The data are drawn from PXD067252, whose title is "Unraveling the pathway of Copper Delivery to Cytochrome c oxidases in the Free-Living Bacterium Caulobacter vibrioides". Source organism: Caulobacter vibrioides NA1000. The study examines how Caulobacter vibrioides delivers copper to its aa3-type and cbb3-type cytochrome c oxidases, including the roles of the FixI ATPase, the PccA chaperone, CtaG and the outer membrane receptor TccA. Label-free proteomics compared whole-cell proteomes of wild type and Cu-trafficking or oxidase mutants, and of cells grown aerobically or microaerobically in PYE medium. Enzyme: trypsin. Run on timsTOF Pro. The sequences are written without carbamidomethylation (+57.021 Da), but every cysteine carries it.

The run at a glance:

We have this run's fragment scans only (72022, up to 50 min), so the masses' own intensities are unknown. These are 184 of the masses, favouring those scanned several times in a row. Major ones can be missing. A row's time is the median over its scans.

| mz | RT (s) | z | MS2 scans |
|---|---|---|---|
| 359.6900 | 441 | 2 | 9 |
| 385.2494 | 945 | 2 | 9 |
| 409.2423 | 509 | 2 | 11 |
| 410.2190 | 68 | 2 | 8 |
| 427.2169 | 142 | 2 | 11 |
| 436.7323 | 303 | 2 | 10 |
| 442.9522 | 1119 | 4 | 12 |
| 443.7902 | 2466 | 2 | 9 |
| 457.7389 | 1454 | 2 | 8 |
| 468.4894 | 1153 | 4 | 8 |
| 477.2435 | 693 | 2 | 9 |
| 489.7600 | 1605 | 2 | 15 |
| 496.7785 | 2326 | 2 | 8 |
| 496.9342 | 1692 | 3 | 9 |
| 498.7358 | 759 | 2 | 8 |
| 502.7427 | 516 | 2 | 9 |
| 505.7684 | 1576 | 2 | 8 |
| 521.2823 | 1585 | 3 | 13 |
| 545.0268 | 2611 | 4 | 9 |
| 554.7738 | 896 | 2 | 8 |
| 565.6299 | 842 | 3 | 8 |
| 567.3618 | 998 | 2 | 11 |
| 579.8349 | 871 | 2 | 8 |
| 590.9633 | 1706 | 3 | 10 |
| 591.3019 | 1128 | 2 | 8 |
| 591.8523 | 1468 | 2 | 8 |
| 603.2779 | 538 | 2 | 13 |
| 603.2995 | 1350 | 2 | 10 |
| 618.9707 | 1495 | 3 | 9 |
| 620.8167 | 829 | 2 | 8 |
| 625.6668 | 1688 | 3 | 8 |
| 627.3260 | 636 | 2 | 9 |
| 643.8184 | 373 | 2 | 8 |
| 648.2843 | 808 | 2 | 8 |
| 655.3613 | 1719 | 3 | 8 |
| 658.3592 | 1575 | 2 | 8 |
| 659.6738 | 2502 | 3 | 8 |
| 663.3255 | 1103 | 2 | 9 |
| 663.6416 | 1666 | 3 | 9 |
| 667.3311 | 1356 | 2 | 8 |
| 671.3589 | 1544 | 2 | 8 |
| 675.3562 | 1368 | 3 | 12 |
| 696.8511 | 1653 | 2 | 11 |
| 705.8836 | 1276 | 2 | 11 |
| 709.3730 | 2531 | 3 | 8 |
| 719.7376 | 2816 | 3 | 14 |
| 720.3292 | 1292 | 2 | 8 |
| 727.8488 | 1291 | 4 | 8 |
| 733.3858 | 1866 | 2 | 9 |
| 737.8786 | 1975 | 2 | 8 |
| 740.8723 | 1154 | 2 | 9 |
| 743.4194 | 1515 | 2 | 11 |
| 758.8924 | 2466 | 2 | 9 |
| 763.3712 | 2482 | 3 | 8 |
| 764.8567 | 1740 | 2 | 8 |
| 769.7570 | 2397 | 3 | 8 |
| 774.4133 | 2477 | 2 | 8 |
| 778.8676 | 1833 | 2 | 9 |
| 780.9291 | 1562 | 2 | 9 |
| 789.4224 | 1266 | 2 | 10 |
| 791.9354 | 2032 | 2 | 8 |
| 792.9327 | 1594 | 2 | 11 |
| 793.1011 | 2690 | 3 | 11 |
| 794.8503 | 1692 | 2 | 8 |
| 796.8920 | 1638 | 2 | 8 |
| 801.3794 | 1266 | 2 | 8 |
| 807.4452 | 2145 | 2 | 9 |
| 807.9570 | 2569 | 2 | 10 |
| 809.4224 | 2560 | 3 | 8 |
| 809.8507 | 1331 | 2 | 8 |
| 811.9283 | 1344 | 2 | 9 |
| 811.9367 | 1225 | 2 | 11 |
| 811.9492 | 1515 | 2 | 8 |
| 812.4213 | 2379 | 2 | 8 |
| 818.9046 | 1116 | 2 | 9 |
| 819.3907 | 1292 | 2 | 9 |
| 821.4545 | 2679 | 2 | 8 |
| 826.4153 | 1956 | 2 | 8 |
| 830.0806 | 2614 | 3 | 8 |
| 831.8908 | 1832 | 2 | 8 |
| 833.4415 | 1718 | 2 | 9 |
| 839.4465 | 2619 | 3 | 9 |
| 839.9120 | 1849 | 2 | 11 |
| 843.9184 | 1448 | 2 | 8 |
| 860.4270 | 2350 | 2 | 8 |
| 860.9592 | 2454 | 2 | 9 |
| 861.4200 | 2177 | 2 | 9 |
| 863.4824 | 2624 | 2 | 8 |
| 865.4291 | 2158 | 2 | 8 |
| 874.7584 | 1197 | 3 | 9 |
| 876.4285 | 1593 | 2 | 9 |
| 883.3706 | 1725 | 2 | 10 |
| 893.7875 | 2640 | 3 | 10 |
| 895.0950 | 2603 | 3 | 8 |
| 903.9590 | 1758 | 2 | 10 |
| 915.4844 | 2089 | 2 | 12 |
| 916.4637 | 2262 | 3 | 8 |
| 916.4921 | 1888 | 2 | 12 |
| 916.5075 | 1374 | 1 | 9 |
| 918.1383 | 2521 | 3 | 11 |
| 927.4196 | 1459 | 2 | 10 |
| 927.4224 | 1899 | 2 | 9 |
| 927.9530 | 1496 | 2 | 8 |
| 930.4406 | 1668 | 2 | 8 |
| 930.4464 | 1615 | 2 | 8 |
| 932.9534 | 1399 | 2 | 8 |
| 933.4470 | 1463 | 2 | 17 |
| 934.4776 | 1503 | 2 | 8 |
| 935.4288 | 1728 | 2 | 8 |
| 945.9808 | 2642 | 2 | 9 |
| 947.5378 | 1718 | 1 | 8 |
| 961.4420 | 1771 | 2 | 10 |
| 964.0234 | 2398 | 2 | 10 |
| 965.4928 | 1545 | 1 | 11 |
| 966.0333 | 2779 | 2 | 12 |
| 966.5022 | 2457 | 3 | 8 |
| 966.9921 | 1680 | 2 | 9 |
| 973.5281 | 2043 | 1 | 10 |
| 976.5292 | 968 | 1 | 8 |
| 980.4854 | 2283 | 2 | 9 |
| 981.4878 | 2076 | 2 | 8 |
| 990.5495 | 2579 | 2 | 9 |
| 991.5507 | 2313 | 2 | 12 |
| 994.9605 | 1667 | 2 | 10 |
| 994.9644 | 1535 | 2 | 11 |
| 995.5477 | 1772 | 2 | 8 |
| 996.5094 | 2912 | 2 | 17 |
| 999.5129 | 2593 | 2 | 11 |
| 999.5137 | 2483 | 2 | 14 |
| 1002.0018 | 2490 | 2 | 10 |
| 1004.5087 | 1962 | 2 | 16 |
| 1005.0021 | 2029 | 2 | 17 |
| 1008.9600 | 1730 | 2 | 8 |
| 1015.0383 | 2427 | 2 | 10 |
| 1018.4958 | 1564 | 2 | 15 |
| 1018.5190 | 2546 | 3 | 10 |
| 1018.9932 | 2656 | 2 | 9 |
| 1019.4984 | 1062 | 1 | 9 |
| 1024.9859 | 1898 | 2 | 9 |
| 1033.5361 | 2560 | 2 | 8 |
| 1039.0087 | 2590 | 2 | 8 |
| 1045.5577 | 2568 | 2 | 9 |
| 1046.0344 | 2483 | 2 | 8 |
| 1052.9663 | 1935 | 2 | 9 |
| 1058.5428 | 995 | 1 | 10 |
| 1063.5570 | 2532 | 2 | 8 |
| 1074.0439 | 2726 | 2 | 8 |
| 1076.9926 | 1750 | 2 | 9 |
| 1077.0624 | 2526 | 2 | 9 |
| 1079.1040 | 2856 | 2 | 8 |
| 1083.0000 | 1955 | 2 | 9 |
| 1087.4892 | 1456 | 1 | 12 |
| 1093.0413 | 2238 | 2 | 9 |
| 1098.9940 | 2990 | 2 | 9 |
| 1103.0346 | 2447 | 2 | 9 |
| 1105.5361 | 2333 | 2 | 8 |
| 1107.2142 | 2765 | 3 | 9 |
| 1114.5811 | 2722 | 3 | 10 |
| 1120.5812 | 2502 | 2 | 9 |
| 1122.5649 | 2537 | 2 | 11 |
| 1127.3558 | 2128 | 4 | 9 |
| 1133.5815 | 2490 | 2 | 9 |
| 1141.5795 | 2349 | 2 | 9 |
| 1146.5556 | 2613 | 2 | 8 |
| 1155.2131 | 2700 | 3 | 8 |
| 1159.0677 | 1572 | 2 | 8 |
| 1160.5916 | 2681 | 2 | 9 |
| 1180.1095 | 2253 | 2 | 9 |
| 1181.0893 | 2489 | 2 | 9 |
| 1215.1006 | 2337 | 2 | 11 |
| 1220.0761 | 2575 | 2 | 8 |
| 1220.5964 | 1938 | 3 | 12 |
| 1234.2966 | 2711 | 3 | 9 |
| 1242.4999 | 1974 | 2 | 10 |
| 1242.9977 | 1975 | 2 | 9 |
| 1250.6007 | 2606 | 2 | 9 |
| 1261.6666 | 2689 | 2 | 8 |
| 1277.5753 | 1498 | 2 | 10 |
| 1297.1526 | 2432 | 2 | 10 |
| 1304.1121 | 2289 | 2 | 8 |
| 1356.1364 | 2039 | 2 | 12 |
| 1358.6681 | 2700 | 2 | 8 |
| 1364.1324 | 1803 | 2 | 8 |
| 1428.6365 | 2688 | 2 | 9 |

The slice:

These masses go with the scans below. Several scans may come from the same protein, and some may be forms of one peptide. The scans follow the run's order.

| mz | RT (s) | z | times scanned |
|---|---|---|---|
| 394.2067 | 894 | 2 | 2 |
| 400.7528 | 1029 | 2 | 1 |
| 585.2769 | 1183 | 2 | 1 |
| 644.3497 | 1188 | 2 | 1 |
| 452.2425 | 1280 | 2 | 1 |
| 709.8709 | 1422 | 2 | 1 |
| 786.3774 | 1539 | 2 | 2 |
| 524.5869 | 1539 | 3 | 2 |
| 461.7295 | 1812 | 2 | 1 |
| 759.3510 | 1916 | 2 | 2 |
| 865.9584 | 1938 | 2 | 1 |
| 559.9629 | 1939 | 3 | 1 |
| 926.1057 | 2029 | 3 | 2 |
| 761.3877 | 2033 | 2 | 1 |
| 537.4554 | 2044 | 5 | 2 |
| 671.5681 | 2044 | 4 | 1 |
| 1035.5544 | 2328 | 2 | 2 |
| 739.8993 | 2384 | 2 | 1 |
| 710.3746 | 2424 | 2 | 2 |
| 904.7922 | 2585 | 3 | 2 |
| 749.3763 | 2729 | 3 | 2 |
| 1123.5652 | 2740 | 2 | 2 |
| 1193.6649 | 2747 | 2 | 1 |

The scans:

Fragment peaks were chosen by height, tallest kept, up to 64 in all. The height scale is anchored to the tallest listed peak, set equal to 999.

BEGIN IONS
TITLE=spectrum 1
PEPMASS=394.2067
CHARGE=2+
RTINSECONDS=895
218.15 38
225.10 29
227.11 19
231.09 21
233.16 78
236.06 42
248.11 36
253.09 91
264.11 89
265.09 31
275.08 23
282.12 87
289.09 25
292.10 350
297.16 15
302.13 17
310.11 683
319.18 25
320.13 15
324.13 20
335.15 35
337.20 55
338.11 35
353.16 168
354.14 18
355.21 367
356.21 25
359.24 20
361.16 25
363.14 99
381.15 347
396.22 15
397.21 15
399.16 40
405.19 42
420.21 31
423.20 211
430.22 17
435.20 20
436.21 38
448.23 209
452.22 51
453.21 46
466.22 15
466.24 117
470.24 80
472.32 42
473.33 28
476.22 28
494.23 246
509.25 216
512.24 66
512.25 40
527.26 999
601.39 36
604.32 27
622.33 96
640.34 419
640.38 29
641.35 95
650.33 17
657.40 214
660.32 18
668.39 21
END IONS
Assignment: FLGDHAK
Confidence: firm
Source protein: 3-oxoacyl-[acyl-carrier-protein] synthase 2 (CCNA_01750, A0A0H3CA77)
Peaks accounted for: 218.15 (y2+) | 233.16 (a2+) | 310.11 (internal GDH) | 324.13 (internal DHA) | 337.20 (y3-H2O+) | 355.21 (y3+) | 381.15 (internal GDHA) | 423.20 (internal LGDH) | 452.22 (y4-H2O+) | 453.21 (y4-NH3+) | 470.24 (y4+) | 509.25 (y5-H2O+) | 527.26 (y5+) | 622.33 (y6-H2O+) | 640.34 (y6+)

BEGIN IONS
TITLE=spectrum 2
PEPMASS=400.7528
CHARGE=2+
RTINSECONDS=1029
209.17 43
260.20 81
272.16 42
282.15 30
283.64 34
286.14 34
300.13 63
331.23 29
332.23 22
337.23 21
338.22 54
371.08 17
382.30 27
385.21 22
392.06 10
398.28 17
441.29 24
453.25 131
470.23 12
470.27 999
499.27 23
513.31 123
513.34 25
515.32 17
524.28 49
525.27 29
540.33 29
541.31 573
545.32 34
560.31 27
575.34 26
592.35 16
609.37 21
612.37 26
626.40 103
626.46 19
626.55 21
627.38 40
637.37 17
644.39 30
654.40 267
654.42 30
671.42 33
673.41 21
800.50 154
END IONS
Assignment: RVVDALK
Confidence: good
Source protein: GntR-family transcriptional regulator (CCNA_02904, A0A0H3CAZ4)
Peaks accounted for: 260.20 (y2+) | 331.23 (y3+) | 338.22 (b3-NH3+) | 385.21 (internal VVDA) | 453.25 (b4-NH3+) | 470.27 (b4+) | 513.31 (a5+) | 524.28 (b5-NH3+) | 541.31 (b5+) | 545.32 (y5+) | 637.37 (b6-NH3+) | 644.39 (y6+) | 654.40 (b6+) | 800.50 (prec+)

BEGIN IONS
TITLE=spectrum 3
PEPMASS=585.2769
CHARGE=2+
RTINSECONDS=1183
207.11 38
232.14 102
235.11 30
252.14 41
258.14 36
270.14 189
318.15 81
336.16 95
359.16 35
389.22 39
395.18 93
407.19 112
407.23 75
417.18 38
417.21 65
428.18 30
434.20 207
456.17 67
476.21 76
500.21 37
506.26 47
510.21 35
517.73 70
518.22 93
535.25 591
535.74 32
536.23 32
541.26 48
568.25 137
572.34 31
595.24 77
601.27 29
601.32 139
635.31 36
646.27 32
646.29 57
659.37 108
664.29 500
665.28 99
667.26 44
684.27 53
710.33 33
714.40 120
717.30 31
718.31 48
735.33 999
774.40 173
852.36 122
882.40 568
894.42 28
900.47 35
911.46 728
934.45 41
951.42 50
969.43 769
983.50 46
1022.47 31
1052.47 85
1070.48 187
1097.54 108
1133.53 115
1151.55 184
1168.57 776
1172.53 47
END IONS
Assignment: VTSFAETSDGR
Confidence: firm
Source protein: Lon endopeptidase-related protein (CCNA_00108, A0A0H3C586)
Peaks accounted for: 207.11 (internal SF-CO) | 232.14 (y2+) | 235.11 (internal SF) | 270.14 (b3-H2O+) | 318.15 (internal TSF-H2O) | 336.16 (internal TSF) | 359.16 (y7-H2O++) | 407.19 (internal TSFA) | 417.18 (y4-NH3+) | 417.21 (b4-H2O+) | 434.20 (y4+) | 476.21 (y9-H2O++) | 506.26 (b5+) | 518.22 (y5-NH3+) | 535.25 (y5+) | 535.74 (y10++) | 635.31 (b6+) | 646.29 (y6-H2O+) | 664.29 (y6+) | 718.31 (y7-NH3+) | 735.33 (y7+) | 882.40 (y8+) | 951.42 (y9-H2O+) | 969.43 (y9+) | 1052.47 (y10-H2O+) | 1070.48 (y10+)
Probably co-isolated: AWHDSSPAIGK, 2+, precursor 584.79. Ions: 395.18 (b3+) | 572.34 (y6+) | 659.37 (y7+) | 684.27 (b6+) | 774.40 (y8+) | 852.36 (b8+) | 911.46 (y9+) | 1022.47 (b10+) | 1097.54 (y10+)

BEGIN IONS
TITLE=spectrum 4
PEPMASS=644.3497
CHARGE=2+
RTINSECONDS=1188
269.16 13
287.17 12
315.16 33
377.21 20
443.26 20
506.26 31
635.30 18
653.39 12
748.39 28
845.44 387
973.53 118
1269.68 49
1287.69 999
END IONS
Assignment: GGSLKPIEETTR
Confidence: firm
Source protein: Uncharacterized protein (CCNA_03325, A0A0H3CBB1)
Peaks accounted for: 287.17 (a4+) | 315.16 (b4+) | 377.21 (y3+) | 443.26 (b5+) | 506.26 (y4+) | 635.30 (y5+) | 653.39 (b7+) | 748.39 (y6+) | 845.44 (y7+) | 973.53 (y8+) | 1287.69 (prec+)

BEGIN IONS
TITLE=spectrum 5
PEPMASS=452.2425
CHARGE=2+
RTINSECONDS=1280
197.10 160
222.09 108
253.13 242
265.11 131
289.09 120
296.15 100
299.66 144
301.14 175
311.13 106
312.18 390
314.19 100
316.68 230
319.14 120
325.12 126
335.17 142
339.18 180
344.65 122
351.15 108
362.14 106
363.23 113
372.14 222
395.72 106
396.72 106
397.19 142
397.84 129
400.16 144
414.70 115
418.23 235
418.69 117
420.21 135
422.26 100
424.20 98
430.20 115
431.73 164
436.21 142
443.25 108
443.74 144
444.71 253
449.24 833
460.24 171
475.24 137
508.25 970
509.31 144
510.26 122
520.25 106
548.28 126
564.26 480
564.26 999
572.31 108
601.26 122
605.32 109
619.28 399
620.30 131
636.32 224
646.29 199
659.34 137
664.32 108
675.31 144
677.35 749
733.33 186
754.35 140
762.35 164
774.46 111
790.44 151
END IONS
Assignment: [Acetyl]-ALLDHHR
Confidence: firm
Source protein: Uncharacterized protein (CCNA_01120, A0A0H3C8P6)
Peaks accounted for: 312.18 (y2+) | 339.18 (y5++) | 395.72 (y6++) | 449.24 (y3+) | 564.26 (y4+) | 659.34 (y5-H2O+) | 677.35 (y5+) | 790.44 (y6+)

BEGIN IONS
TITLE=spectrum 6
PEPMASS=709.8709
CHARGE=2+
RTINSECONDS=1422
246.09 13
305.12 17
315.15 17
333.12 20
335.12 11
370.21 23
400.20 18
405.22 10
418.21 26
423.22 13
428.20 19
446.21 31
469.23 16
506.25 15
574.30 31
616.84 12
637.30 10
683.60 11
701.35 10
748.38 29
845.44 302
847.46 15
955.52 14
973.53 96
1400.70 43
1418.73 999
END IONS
Relative to scan 4, the neutral mass is about 131.04 Da heavier. The peaks in common include that scan's y4+, y6+, y7+ and y8+. Moved by the same mass: that scan's b4+ to 446.21 (b5+ here), b5+ to 574.30 (b6+ here).
Assignment: MGGSLKPIEETTR
Confidence: firm
Source protein: Uncharacterized protein (CCNA_03325, A0A0H3CBB1)
Peaks accounted for: 246.09 (b3+) | 333.12 (b4+) | 418.21 (a5+) | 423.22 (y7++) | 428.20 (b5-H2O+) | 446.21 (b5+) | 469.23 (internal PIEE) | 506.25 (y4+) | 574.30 (b6+) | 701.35 (prec-NH3++) | 748.38 (y6+) | 845.44 (y7+) | 955.52 (y8-H2O+) | 973.53 (y8+) | 1418.73 (prec+)

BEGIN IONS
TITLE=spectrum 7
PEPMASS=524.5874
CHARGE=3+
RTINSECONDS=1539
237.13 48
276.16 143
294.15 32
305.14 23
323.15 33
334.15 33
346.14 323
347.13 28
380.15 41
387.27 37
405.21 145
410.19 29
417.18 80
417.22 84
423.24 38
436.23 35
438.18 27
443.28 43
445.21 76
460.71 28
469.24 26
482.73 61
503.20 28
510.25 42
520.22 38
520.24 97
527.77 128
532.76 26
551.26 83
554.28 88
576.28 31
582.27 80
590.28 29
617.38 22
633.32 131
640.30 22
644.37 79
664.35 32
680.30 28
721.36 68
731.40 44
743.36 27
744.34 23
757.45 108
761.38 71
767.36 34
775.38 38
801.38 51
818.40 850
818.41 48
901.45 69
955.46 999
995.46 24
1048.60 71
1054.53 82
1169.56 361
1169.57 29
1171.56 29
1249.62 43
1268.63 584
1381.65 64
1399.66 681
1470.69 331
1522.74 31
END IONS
Assignment: TAMVDVHGQLDETR
Confidence: firm
Source protein: Uncharacterized protein (CCNA_03325, A0A0H3CBB1)
Peaks accounted for: 237.13 (internal VH) | 276.16 (y2+) | 323.15 (internal HGQ) | 346.14 (internal MVD) | 405.21 (y3+) | 417.18 (internal AMVD) | 436.23 (internal HGQL) | 520.24 (y4+) | 527.77 (y9++) | 576.28 (y10-H2O++) | 633.32 (y5+) | 743.36 (y6-H2O+) | 744.34 (y6-NH3+) | 761.38 (y6+) | 801.38 (y7-NH3+) | 818.40 (y7+) | 955.46 (y8+) | 1054.53 (y9+) | 1169.56 (y10+) | 1268.63 (y11+) | 1381.65 (y12-H2O+) | 1399.66 (y12+) | 1470.69 (y13+)

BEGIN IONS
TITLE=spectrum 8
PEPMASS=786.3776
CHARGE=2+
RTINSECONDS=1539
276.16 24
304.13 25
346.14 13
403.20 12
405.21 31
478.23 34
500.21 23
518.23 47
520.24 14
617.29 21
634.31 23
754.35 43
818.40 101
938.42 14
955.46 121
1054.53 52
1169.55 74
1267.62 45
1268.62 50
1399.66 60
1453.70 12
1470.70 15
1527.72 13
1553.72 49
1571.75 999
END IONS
The same neutral mass as scan 7, at another charge and at about the same time. Recurring here: scan 7's y4+, y7+, y8+, y9+, y10+, y11+, y12+ and y13+.
Assignment: TAMVDVHGQLDETR
Confidence: firm
Source protein: Uncharacterized protein (CCNA_03325, A0A0H3CBB1)
Peaks accounted for: 276.16 (y2+) | 304.13 (b3+) | 346.14 (internal MVD) | 403.20 (b4+) | 405.21 (y3+) | 478.23 (y8++) | 500.21 (b5-H2O+) | 518.23 (b5+) | 520.24 (y4+) | 617.29 (b6+) | 754.35 (b7+) | 818.40 (y7+) | 938.42 (y8-NH3+) | 955.46 (y8+) | 1054.53 (y9+) | 1169.55 (y10+) | 1268.62 (y11+) | 1399.66 (y12+) | 1470.70 (y13+) | 1571.75 (prec+)

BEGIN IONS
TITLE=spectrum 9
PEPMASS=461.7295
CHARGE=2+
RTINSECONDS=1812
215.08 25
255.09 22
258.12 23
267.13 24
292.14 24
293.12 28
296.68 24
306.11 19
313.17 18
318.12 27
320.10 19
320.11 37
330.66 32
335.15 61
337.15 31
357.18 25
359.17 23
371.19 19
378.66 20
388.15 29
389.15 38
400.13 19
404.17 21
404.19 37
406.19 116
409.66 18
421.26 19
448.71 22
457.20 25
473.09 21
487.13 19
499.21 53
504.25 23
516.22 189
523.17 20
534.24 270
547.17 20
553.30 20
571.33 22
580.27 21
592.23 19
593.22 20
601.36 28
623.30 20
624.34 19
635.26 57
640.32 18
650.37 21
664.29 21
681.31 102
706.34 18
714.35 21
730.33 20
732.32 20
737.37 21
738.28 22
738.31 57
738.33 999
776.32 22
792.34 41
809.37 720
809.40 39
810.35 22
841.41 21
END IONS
Assignment: IAGFQACR
Confidence: firm
Source protein: 3-oxoacyl-[acyl-carrier-protein] synthase 2 (CCNA_01750, A0A0H3CA77)
Peaks accounted for: 318.12 (y2-NH3+) | 335.15 (y2+) | 389.15 (y3-NH3+) | 406.19 (y3+) | 534.24 (y4+) | 681.31 (y5+) | 730.33 (b7-H2O+) | 738.33 (y6+) | 792.34 (y7-NH3+) | 809.37 (y7+)

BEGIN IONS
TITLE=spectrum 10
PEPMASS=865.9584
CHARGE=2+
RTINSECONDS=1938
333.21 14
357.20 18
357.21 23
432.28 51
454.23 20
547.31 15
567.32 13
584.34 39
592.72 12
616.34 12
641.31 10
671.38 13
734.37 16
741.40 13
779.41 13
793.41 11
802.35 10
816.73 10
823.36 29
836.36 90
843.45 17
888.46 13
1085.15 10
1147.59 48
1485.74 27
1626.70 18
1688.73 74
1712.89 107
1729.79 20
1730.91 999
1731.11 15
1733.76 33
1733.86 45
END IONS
Assignment: KDLNLSATFGHDVSVK
Confidence: firm
Source protein: Uncharacterized protein (CCNA_03325, A0A0H3CBB1)
Peaks accounted for: 333.21 (y3+) | 357.21 (b3+) | 432.28 (y4+) | 454.23 (b4-NH3+) | 547.31 (y5+) | 567.32 (b5-NH3+) | 584.34 (b5+) | 641.31 (b12-H2O++) | 671.38 (b6+) | 734.37 (b14-H2O++) | 741.40 (y7+) | 843.45 (b8+) | 888.46 (y8+) | 1147.59 (y11+) | 1485.74 (b14+) | 1730.91 (prec+)

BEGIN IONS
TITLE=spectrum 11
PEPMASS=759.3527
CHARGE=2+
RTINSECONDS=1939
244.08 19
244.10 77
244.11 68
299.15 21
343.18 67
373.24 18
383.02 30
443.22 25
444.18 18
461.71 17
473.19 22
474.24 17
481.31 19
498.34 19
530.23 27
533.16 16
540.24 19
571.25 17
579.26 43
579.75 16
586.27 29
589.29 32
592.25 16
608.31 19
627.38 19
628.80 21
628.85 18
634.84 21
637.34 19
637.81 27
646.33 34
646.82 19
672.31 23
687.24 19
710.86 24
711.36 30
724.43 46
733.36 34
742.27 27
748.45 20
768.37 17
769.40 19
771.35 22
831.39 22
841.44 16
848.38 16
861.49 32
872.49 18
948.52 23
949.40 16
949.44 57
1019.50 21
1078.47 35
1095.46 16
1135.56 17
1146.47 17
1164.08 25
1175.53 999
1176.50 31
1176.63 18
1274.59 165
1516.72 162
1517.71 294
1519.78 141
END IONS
Assignment: GWVPETDEDKWR
Confidence: firm
Source protein: 3-oxoacyl-[acyl-carrier-protein] synthase 2 (CCNA_01750, A0A0H3CA77)
Peaks accounted for: 244.11 (b2+) | 343.18 (b3+) | 579.26 (b10++) | 579.75 (y9-NH3++) | 628.80 (y10-H2O++) | 637.81 (y10++) | 672.31 (b11++) | 733.36 (y5+) | 848.38 (y6+) | 949.44 (y7+) | 1078.47 (y8+) | 1175.53 (y9+) | 1274.59 (y10+) | 1517.71 (prec+)

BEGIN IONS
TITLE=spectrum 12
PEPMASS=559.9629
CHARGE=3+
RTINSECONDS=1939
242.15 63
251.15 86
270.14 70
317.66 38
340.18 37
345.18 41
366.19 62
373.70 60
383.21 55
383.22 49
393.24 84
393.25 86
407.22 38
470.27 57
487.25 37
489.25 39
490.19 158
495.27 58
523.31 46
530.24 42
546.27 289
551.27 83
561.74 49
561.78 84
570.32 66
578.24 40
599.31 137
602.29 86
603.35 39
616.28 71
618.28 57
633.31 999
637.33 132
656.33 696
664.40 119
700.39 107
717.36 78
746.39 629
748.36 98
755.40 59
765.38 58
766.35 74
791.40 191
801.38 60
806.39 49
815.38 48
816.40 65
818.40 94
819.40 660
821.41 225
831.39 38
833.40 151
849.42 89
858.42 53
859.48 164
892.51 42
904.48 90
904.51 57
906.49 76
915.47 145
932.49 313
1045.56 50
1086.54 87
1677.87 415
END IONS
Assignment: RLEAEGYLLSYHAR
Confidence: firm
Source protein: Lrp-family transcriptional regulator (CCNA_00616, A0A0H3C676)
Peaks accounted for: 366.19 (y3-NH3+) | 373.70 (y6++) | 383.21 (y3+) | 470.27 (b4+) | 546.27 (y4+) | 599.31 (b5+) | 616.28 (y5-NH3+) | 633.31 (y5+) | 656.33 (b6+) | 746.39 (y6+) | 791.40 (a7+) | 801.38 (b7-H2O+) | 819.40 (b7+) | 859.48 (y7+) | 904.48 (a8+) | 932.49 (b8+) | 1045.56 (b9+) | 1677.87 (prec+)

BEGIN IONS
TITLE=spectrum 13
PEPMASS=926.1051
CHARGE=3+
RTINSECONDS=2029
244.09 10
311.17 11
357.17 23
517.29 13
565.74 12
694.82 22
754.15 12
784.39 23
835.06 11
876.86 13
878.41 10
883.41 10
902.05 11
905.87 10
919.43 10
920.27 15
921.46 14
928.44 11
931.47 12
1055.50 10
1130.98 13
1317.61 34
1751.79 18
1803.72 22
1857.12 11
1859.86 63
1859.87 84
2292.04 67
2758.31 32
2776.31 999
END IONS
Assignment: DAGLQPSDIDYVNAHGTSTMADGIEAK
Confidence: tentative
Source protein: a variant or close relative of 3-oxoacyl-[acyl-carrier-protein] synthase 2 (CCNA_01750, A0A0H3CA77), if the peptide is right
Peaks accounted for: 244.09 (b3+) | 357.17 (b4+) | 517.29 (y5+) | 694.82 (y14++) | 1317.61 (y13+) | 2292.04 (y22+)

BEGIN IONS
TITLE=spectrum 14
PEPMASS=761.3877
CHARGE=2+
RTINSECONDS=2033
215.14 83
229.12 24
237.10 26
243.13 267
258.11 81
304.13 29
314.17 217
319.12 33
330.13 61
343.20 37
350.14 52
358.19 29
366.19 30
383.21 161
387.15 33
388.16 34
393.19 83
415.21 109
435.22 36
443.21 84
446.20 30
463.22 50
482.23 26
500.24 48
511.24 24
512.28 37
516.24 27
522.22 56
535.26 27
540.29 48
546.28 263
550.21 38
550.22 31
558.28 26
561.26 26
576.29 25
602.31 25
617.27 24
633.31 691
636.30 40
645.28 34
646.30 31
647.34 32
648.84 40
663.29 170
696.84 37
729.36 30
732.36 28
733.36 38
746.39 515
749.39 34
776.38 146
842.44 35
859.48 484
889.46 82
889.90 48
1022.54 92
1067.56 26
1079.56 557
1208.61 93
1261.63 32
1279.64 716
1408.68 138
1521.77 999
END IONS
Against scan 12, the neutral mass is about 156.11 Da lighter. Shared peaks include that scan's y3+, y4+, y5+, y6+ and y7+. Shifted by that mass: that scan's b4+ to 314.17 (b3+ here), b5+ to 443.21 (b4+ here), b6+ to 500.24 (b5+ here), b7+ to 663.29 (b6+ here), b8+ to 776.38 (b7+ here).
Assignment: LEAEGYLLSYHAR
Confidence: firm
Source protein: Lrp-family transcriptional regulator (CCNA_00616, A0A0H3C676)
Peaks accounted for: 215.14 (a2+) | 243.13 (b2+) | 258.11 (internal AEG) | 314.17 (b3+) | 366.19 (y3-NH3+) | 383.21 (y3+) | 387.15 (internal EAEG) | 388.16 (internal SYH) | 443.21 (b4+) | 463.22 (internal EGYL) | 482.23 (b5-H2O+) | 500.24 (b5+) | 540.29 (y9++) | 546.28 (y4+) | 633.31 (y5+) | 645.28 (b6-H2O+) | 663.29 (b6+) | 729.36 (y6-NH3+) | 746.39 (y6+) | 776.38 (b7+) | 842.44 (y7-NH3+) | 859.48 (y7+) | 889.46 (b8+) | 1022.54 (y8+) | 1079.56 (y9+) | 1208.61 (y10+) | 1261.63 (y11-H2O+) | 1279.64 (y11+) | 1408.68 (y12+) | 1521.77 (prec+)

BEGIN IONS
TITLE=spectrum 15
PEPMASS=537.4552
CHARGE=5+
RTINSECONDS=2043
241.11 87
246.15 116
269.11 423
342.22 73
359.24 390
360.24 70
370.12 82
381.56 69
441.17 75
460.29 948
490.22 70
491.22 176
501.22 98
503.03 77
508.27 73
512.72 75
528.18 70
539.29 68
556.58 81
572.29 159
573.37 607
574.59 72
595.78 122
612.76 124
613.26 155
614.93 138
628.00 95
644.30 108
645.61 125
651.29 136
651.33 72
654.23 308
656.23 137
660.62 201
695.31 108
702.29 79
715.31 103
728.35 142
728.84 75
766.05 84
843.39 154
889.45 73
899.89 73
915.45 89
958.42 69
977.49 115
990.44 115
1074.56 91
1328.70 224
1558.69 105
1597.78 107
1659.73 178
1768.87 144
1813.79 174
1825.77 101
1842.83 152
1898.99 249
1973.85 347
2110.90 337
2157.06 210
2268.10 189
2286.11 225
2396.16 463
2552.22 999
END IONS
Assignment: MHEEEEIRGEDADREFHLTIAR
Confidence: firm
Source protein: GntR-family transcriptional regulator (CCNA_02904, A0A0H3CAZ4)
Peaks accounted for: 241.11 (a2+) | 246.15 (y2+) | 269.11 (b2+) | 342.22 (y3-NH3+) | 359.24 (y3+) | 381.56 (y9+++) | 460.29 (y4+) | 501.22 (internal EEEI) | 573.37 (y5+) | 656.23 (b5+) | 1328.70 (y11+) | 1768.87 (y15-NH3+) | 1898.99 (y16+) | 1973.85 (b16+) | 2110.90 (b17+) | 2157.06 (y18+) | 2268.10 (y19-H2O+) | 2286.11 (y19+) | 2552.22 (y21+)

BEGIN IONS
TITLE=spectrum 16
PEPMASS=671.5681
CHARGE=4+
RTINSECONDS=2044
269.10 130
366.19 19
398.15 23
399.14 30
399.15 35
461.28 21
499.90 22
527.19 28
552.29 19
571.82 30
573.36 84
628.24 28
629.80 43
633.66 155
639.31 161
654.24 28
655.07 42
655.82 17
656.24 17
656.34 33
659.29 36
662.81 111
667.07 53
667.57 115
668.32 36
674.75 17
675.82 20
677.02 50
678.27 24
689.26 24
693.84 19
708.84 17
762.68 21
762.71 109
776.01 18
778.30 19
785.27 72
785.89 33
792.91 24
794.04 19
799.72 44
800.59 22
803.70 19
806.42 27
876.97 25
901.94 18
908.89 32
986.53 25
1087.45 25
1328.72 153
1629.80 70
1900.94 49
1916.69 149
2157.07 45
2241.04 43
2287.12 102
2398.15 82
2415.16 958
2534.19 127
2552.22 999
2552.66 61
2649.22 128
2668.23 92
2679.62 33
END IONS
The same neutral mass as scan 15, at another charge and at about the same time. Shared peaks include scan 15's b2+, b5+, y5+, y11+, y18+ and y21+.
Assignment: MHEEEEIRGEDADREFHLTIAR
Confidence: firm
Source protein: GntR-family transcriptional regulator (CCNA_02904, A0A0H3CAZ4)
Peaks accounted for: 269.10 (b2+) | 398.15 (b3+) | 527.19 (b4+) | 571.82 (y9++) | 573.36 (y5+) | 628.24 (a5+) | 633.66 (y16+++) | 656.24 (b5+) | 656.34 (y11-NH3++) | 667.07 (prec-H2O++++) | 678.27 (b11++) | 762.71 (y19+++) | 785.27 (b6+) | 986.53 (y8+) | 1328.72 (y11+) | 1629.80 (y14+) | 2157.07 (y18+) | 2398.15 (y20-NH3+) | 2415.16 (y20+) | 2534.19 (y21-H2O+) | 2552.22 (y21+)

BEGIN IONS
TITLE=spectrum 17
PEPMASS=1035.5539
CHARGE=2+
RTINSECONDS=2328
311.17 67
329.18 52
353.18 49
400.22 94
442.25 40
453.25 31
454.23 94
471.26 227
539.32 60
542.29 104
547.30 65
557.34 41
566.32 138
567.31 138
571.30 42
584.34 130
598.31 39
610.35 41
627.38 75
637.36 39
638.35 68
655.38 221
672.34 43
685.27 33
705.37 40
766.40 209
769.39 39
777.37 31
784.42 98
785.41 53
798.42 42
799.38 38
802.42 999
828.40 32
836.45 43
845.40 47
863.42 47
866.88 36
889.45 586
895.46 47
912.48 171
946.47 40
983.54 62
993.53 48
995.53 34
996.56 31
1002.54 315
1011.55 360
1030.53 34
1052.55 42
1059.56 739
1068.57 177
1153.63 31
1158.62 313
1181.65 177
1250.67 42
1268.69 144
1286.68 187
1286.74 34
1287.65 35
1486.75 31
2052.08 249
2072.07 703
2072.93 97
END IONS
Assignment: LTNAALAEQVGLSPSACLVR
Confidence: firm
Source protein: Lrp-family transcriptional regulator (CCNA_00616, A0A0H3C676)
Peaks accounted for: 311.17 (b3-H2O+) | 329.18 (b3+) | 400.22 (b4+) | 453.25 (b5-H2O+) | 454.23 (b5-NH3+) | 471.26 (b5+) | 547.30 (y4+) | 566.32 (b6-H2O+) | 567.31 (b6-NH3+) | 571.30 (y11-NH3++) | 584.34 (b6+) | 627.38 (a7+) | 637.36 (b7-H2O+) | 638.35 (b7-NH3+) | 655.38 (b7+) | 705.37 (y6+) | 766.40 (b8-H2O+) | 784.42 (b8+) | 785.41 (y7-NH3+) | 802.42 (y7+) | 889.45 (y8+) | 895.46 (b9-NH3+) | 912.48 (b9+) | 993.53 (b10-H2O+) | 1002.54 (y9+) | 1011.55 (b10+) | 1059.56 (y10+) | 1068.57 (b11+) | 1158.62 (y11+) | 1181.65 (b12+) | 1250.67 (b13-H2O+) | 1268.69 (b13+) | 1286.68 (y12+) | 1486.75 (y14+)

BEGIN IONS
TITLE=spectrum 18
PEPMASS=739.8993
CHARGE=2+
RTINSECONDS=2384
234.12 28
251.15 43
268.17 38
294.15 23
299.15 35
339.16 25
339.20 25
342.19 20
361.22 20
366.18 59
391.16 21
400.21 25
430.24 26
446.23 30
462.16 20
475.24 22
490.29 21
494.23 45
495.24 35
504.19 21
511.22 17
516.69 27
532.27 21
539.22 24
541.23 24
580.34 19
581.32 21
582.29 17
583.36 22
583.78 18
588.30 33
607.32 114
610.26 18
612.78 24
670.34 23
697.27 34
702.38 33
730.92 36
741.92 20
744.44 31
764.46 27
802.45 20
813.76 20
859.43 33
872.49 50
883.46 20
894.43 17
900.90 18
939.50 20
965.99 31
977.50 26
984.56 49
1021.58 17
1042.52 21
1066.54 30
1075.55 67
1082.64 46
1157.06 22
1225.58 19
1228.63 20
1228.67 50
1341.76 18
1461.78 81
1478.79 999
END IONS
Assignment: HLDQLEALAAEIR
Confidence: good
Source protein: Short chain dehydrogenase (CCNA_00681, A0A0H3C4D1)
Peaks accounted for: 251.15 (b2+) | 366.18 (b3+) | 494.23 (b4+) | 607.32 (b5+) | 872.49 (y8+) | 1228.67 (y11+) | 1341.76 (y12+) | 1478.79 (prec+)

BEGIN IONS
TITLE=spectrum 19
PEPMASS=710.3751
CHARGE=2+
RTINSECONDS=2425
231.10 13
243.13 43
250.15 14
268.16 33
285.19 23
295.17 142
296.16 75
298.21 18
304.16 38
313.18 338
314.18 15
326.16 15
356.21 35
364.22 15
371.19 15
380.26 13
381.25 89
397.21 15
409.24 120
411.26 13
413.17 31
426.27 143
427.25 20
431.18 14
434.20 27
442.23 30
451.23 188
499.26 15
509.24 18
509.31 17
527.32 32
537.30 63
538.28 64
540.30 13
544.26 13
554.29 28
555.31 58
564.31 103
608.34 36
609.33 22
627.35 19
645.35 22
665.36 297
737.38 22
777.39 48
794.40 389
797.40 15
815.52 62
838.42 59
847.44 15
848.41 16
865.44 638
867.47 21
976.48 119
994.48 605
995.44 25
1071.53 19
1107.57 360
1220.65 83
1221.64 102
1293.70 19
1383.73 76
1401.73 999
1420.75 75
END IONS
Assignment: QALLEAETIFER
Confidence: firm
Source protein: Lon endopeptidase-related protein (CCNA_00108, A0A0H3C586)
Peaks accounted for: 231.10 (internal ET) | 243.13 (internal LE) | 285.19 (a3+) | 295.17 (b3-H2O+) | 296.16 (b3-NH3+) | 298.21 (internal ALL) | 304.16 (y2+) | 313.18 (b3+) | 409.24 (b4-NH3+) | 426.27 (b4+) | 431.18 (internal EAET) | 434.20 (y3-NH3+) | 451.23 (y3+) | 527.32 (a5+) | 537.30 (b5-H2O+) | 538.28 (b5-NH3+) | 554.29 (y9++) | 555.31 (b5+) | 564.31 (y4+) | 608.34 (b6-H2O+) | 609.33 (b6-NH3+) | 665.36 (y5+) | 737.38 (b7-H2O+) | 794.40 (y6+) | 838.42 (b8-H2O+) | 848.41 (y7-NH3+) | 865.44 (y7+) | 976.48 (y8-H2O+) | 994.48 (y8+) | 1107.57 (y9+) | 1220.65 (y10+) | 1221.64 (y10+ M+1)

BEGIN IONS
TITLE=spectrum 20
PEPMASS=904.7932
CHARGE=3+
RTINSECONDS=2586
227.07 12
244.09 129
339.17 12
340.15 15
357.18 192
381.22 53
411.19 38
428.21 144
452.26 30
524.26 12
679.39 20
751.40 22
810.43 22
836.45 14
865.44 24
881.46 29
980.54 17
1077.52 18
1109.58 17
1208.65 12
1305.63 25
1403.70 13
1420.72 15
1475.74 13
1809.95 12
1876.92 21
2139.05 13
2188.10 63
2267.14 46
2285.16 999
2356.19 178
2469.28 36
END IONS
Assignment: DQIAPPTINLDNPDVEVAMNLAPHK
Confidence: firm
Source protein: 3-oxoacyl-[acyl-carrier-protein] synthase 2 (CCNA_01750, A0A0H3CA77)
Peaks accounted for: 227.07 (b2-NH3+) | 244.09 (b2+) | 339.17 (b3-H2O+) | 340.15 (b3-NH3+) | 357.18 (b3+) | 381.22 (y3+) | 411.19 (b4-NH3+) | 428.21 (b4+) | 452.26 (y4+) | 679.39 (y6+) | 810.43 (y7+) | 836.45 (b8+) | 881.46 (y8+) | 980.54 (y9+) | 1109.58 (y10+) | 1208.65 (y11+) | 1403.70 (y13-NH3+) | 1420.72 (y13+) | 1876.92 (y17+) | 2188.10 (y20+) | 2267.14 (y21-H2O+) | 2285.16 (y21+) | 2356.19 (y22+) | 2469.28 (y23+)

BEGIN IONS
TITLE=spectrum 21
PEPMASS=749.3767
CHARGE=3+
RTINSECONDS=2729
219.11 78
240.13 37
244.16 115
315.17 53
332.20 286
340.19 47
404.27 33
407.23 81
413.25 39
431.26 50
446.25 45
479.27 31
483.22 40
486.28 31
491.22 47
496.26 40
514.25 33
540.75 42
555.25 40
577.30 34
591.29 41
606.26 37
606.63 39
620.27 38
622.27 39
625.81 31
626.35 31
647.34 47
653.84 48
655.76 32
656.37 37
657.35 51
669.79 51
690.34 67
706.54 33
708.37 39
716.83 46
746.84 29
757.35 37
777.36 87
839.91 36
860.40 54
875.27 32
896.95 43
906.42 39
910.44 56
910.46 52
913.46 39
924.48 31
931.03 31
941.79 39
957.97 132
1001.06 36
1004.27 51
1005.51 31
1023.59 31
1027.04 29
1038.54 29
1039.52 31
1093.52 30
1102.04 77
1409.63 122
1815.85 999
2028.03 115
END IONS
Assignment: AFLVPAVGHEWMAEMVAYPK
Confidence: good
Source protein: Uncharacterized protein (CCNA_02986, A0A0H3CB51)
Peaks accounted for: 219.11 (b2+) | 244.16 (y2+) | 332.20 (b3+) | 407.23 (y3+) | 413.25 (b4-H2O+) | 431.26 (b4+) | 708.37 (y6+) | 957.97 (y17++) | 1005.51 (y18-H2O++) | 1815.85 (y16+) | 2028.03 (y18+)

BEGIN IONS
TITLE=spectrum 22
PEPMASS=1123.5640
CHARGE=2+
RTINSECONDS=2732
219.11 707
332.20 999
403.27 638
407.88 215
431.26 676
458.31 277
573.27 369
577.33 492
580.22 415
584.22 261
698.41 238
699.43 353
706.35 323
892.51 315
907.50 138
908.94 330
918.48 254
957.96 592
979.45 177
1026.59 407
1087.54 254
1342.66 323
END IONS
The same neutral mass as scan 21, in a different charge state and at about the same time. The peaks in common include that scan's b2+, b3+ and y17++.
Assignment: AFLVPAVGHEWMAEMVAYPK
Confidence: good
Source protein: Uncharacterized protein (CCNA_02986, A0A0H3CB51)
Peaks accounted for: 219.11 (b2+) | 332.20 (b3+) | 577.33 (y5+) | 698.41 (b7+) | 892.51 (b9+) | 957.96 (y17++)

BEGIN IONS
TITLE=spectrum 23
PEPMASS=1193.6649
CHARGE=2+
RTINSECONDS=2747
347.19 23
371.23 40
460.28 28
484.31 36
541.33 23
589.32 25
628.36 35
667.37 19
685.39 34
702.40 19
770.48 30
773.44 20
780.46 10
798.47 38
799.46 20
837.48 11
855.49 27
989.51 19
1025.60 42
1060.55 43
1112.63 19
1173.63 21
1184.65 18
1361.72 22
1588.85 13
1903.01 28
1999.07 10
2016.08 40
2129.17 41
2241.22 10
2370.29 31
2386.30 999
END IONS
Assignment: TGVILGSGIGGLSTIADTALELEAK
Confidence: good
Source protein: 3-oxoacyl-[acyl-carrier-protein] synthase 2 (CCNA_01750, A0A0H3CA77)
Peaks accounted for: 347.19 (y3+) | 371.23 (b4+) | 460.28 (y4+) | 484.31 (b5+) | 541.33 (b6+) | 589.32 (y5+) | 628.36 (b7+) | 667.37 (b8-H2O+) | 685.39 (b8+) | 702.40 (y6+) | 770.48 (a9+) | 773.44 (y7+) | 780.46 (b9-H2O+) | 798.47 (b9+) | 837.48 (b10-H2O+) | 855.49 (b10+) | 989.51 (y9+) | 1025.60 (b12+) | 1060.55 (y10+) | 1112.63 (b13+) | 1173.63 (y11+) | 1184.65 (prec-H2O++) | 1361.72 (y13+) | 1588.85 (y16+) | 1903.01 (y20+) | 1999.07 (y21-NH3+) | 2016.08 (y21+) | 2129.17 (y22+) | 2386.30 (prec+)

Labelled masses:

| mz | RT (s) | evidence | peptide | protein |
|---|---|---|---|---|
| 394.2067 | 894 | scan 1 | FLGDHAK | 3-oxoacyl-[acyl-carrier-protein] synthase 2 (A0A0H3CA77) |
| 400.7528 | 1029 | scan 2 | RVVDALK | GntR-family transcriptional regulator (A0A0H3CAZ4) |
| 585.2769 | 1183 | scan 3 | VTSFAETSDGR | Lon endopeptidase-related protein (A0A0H3C586) |
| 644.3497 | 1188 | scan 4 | GGSLKPIEETTR | Uncharacterized protein (A0A0H3CBB1) |
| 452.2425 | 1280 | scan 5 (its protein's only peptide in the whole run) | [Acetyl]-ALLDHHR | Uncharacterized protein (A0A0H3C8P6) (rests on one peptide) |
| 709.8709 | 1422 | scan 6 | MGGSLKPIEETTR | Uncharacterized protein (A0A0H3CBB1) |
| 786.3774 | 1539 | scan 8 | TAMVDVHGQLDETR | Uncharacterized protein (A0A0H3CBB1) |
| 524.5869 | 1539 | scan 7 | TAMVDVHGQLDETR | Uncharacterized protein (A0A0H3CBB1) |
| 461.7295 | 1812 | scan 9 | IAGFQACR | 3-oxoacyl-[acyl-carrier-protein] synthase 2 (A0A0H3CA77) |
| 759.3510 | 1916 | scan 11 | GWVPETDEDKWR | 3-oxoacyl-[acyl-carrier-protein] synthase 2 (A0A0H3CA77) |
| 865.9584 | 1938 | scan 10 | KDLNLSATFGHDVSVK | Uncharacterized protein (A0A0H3CBB1) |
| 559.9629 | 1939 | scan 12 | RLEAEGYLLSYHAR | Lrp-family transcriptional regulator (A0A0H3C676) |
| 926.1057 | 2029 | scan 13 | DAGLQPSDIDYVNAHGTSTMADGIEAK (uncertain) | a variant or close relative of 3-oxoacyl-[acyl-carrier-protein] synthase 2 (A0A0H3CA77), if the peptide is right |
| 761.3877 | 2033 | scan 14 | LEAEGYLLSYHAR | Lrp-family transcriptional regulator (A0A0H3C676) |
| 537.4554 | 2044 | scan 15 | MHEEEEIRGEDADREFHLTIAR | GntR-family transcriptional regulator (A0A0H3CAZ4) |
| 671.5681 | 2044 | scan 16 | MHEEEEIRGEDADREFHLTIAR | GntR-family transcriptional regulator (A0A0H3CAZ4) |
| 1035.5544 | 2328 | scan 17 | LTNAALAEQVGLSPSACLVR | Lrp-family transcriptional regulator (A0A0H3C676) |
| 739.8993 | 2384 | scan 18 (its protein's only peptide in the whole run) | HLDQLEALAAEIR | Short chain dehydrogenase (A0A0H3C4D1) (rests on one peptide) |
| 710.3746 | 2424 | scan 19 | QALLEAETIFER | Lon endopeptidase-related protein (A0A0H3C586) |
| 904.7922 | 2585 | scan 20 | DQIAPPTINLDNPDVEVAMNLAPHK | 3-oxoacyl-[acyl-carrier-protein] synthase 2 (A0A0H3CA77) |
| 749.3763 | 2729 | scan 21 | AFLVPAVGHEWMAEMVAYPK | Uncharacterized protein (A0A0H3CB51) |
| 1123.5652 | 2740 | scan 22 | AFLVPAVGHEWMAEMVAYPK | Uncharacterized protein (A0A0H3CB51) |
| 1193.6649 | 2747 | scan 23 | TGVILGSGIGGLSTIADTALELEAK | 3-oxoacyl-[acyl-carrier-protein] synthase 2 (A0A0H3CA77) |

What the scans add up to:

- Scans 1, 9, 11, 20 and 23: 5 peptides of 3-oxoacyl-[acyl-carrier-protein] synthase 2 (CCNA_01750, A0A0H3CA77). These scans cover residues 102-138, 213-220, 335-341 and 373-397 of its 426 residues. Scan 13 may belong here too.
- Scans 2, 15 and 16: 2 peptides of GntR-family transcriptional regulator (CCNA_02904, A0A0H3CAZ4). These scans cover residues 126-147 and 192-198 of its 249 residues.
- Scans 3 and 19: 2 peptides of Lon endopeptidase-related protein (CCNA_00108, A0A0H3C586). These scans cover residues 83-93 and 190-201 of its 225 residues.
- Scans 4, 6, 7, 8 and 10: 4 peptides of Uncharacterized protein (CCNA_03325, A0A0H3CBB1). These scans cover residues 40-55, 68-81 and 90-102 of its 108 residues.
- Scans 12, 14 and 17: 3 peptides of Lrp-family transcriptional regulator (CCNA_00616, A0A0H3C676). These scans cover residues 19-38 and 41-54 of its 151 residues.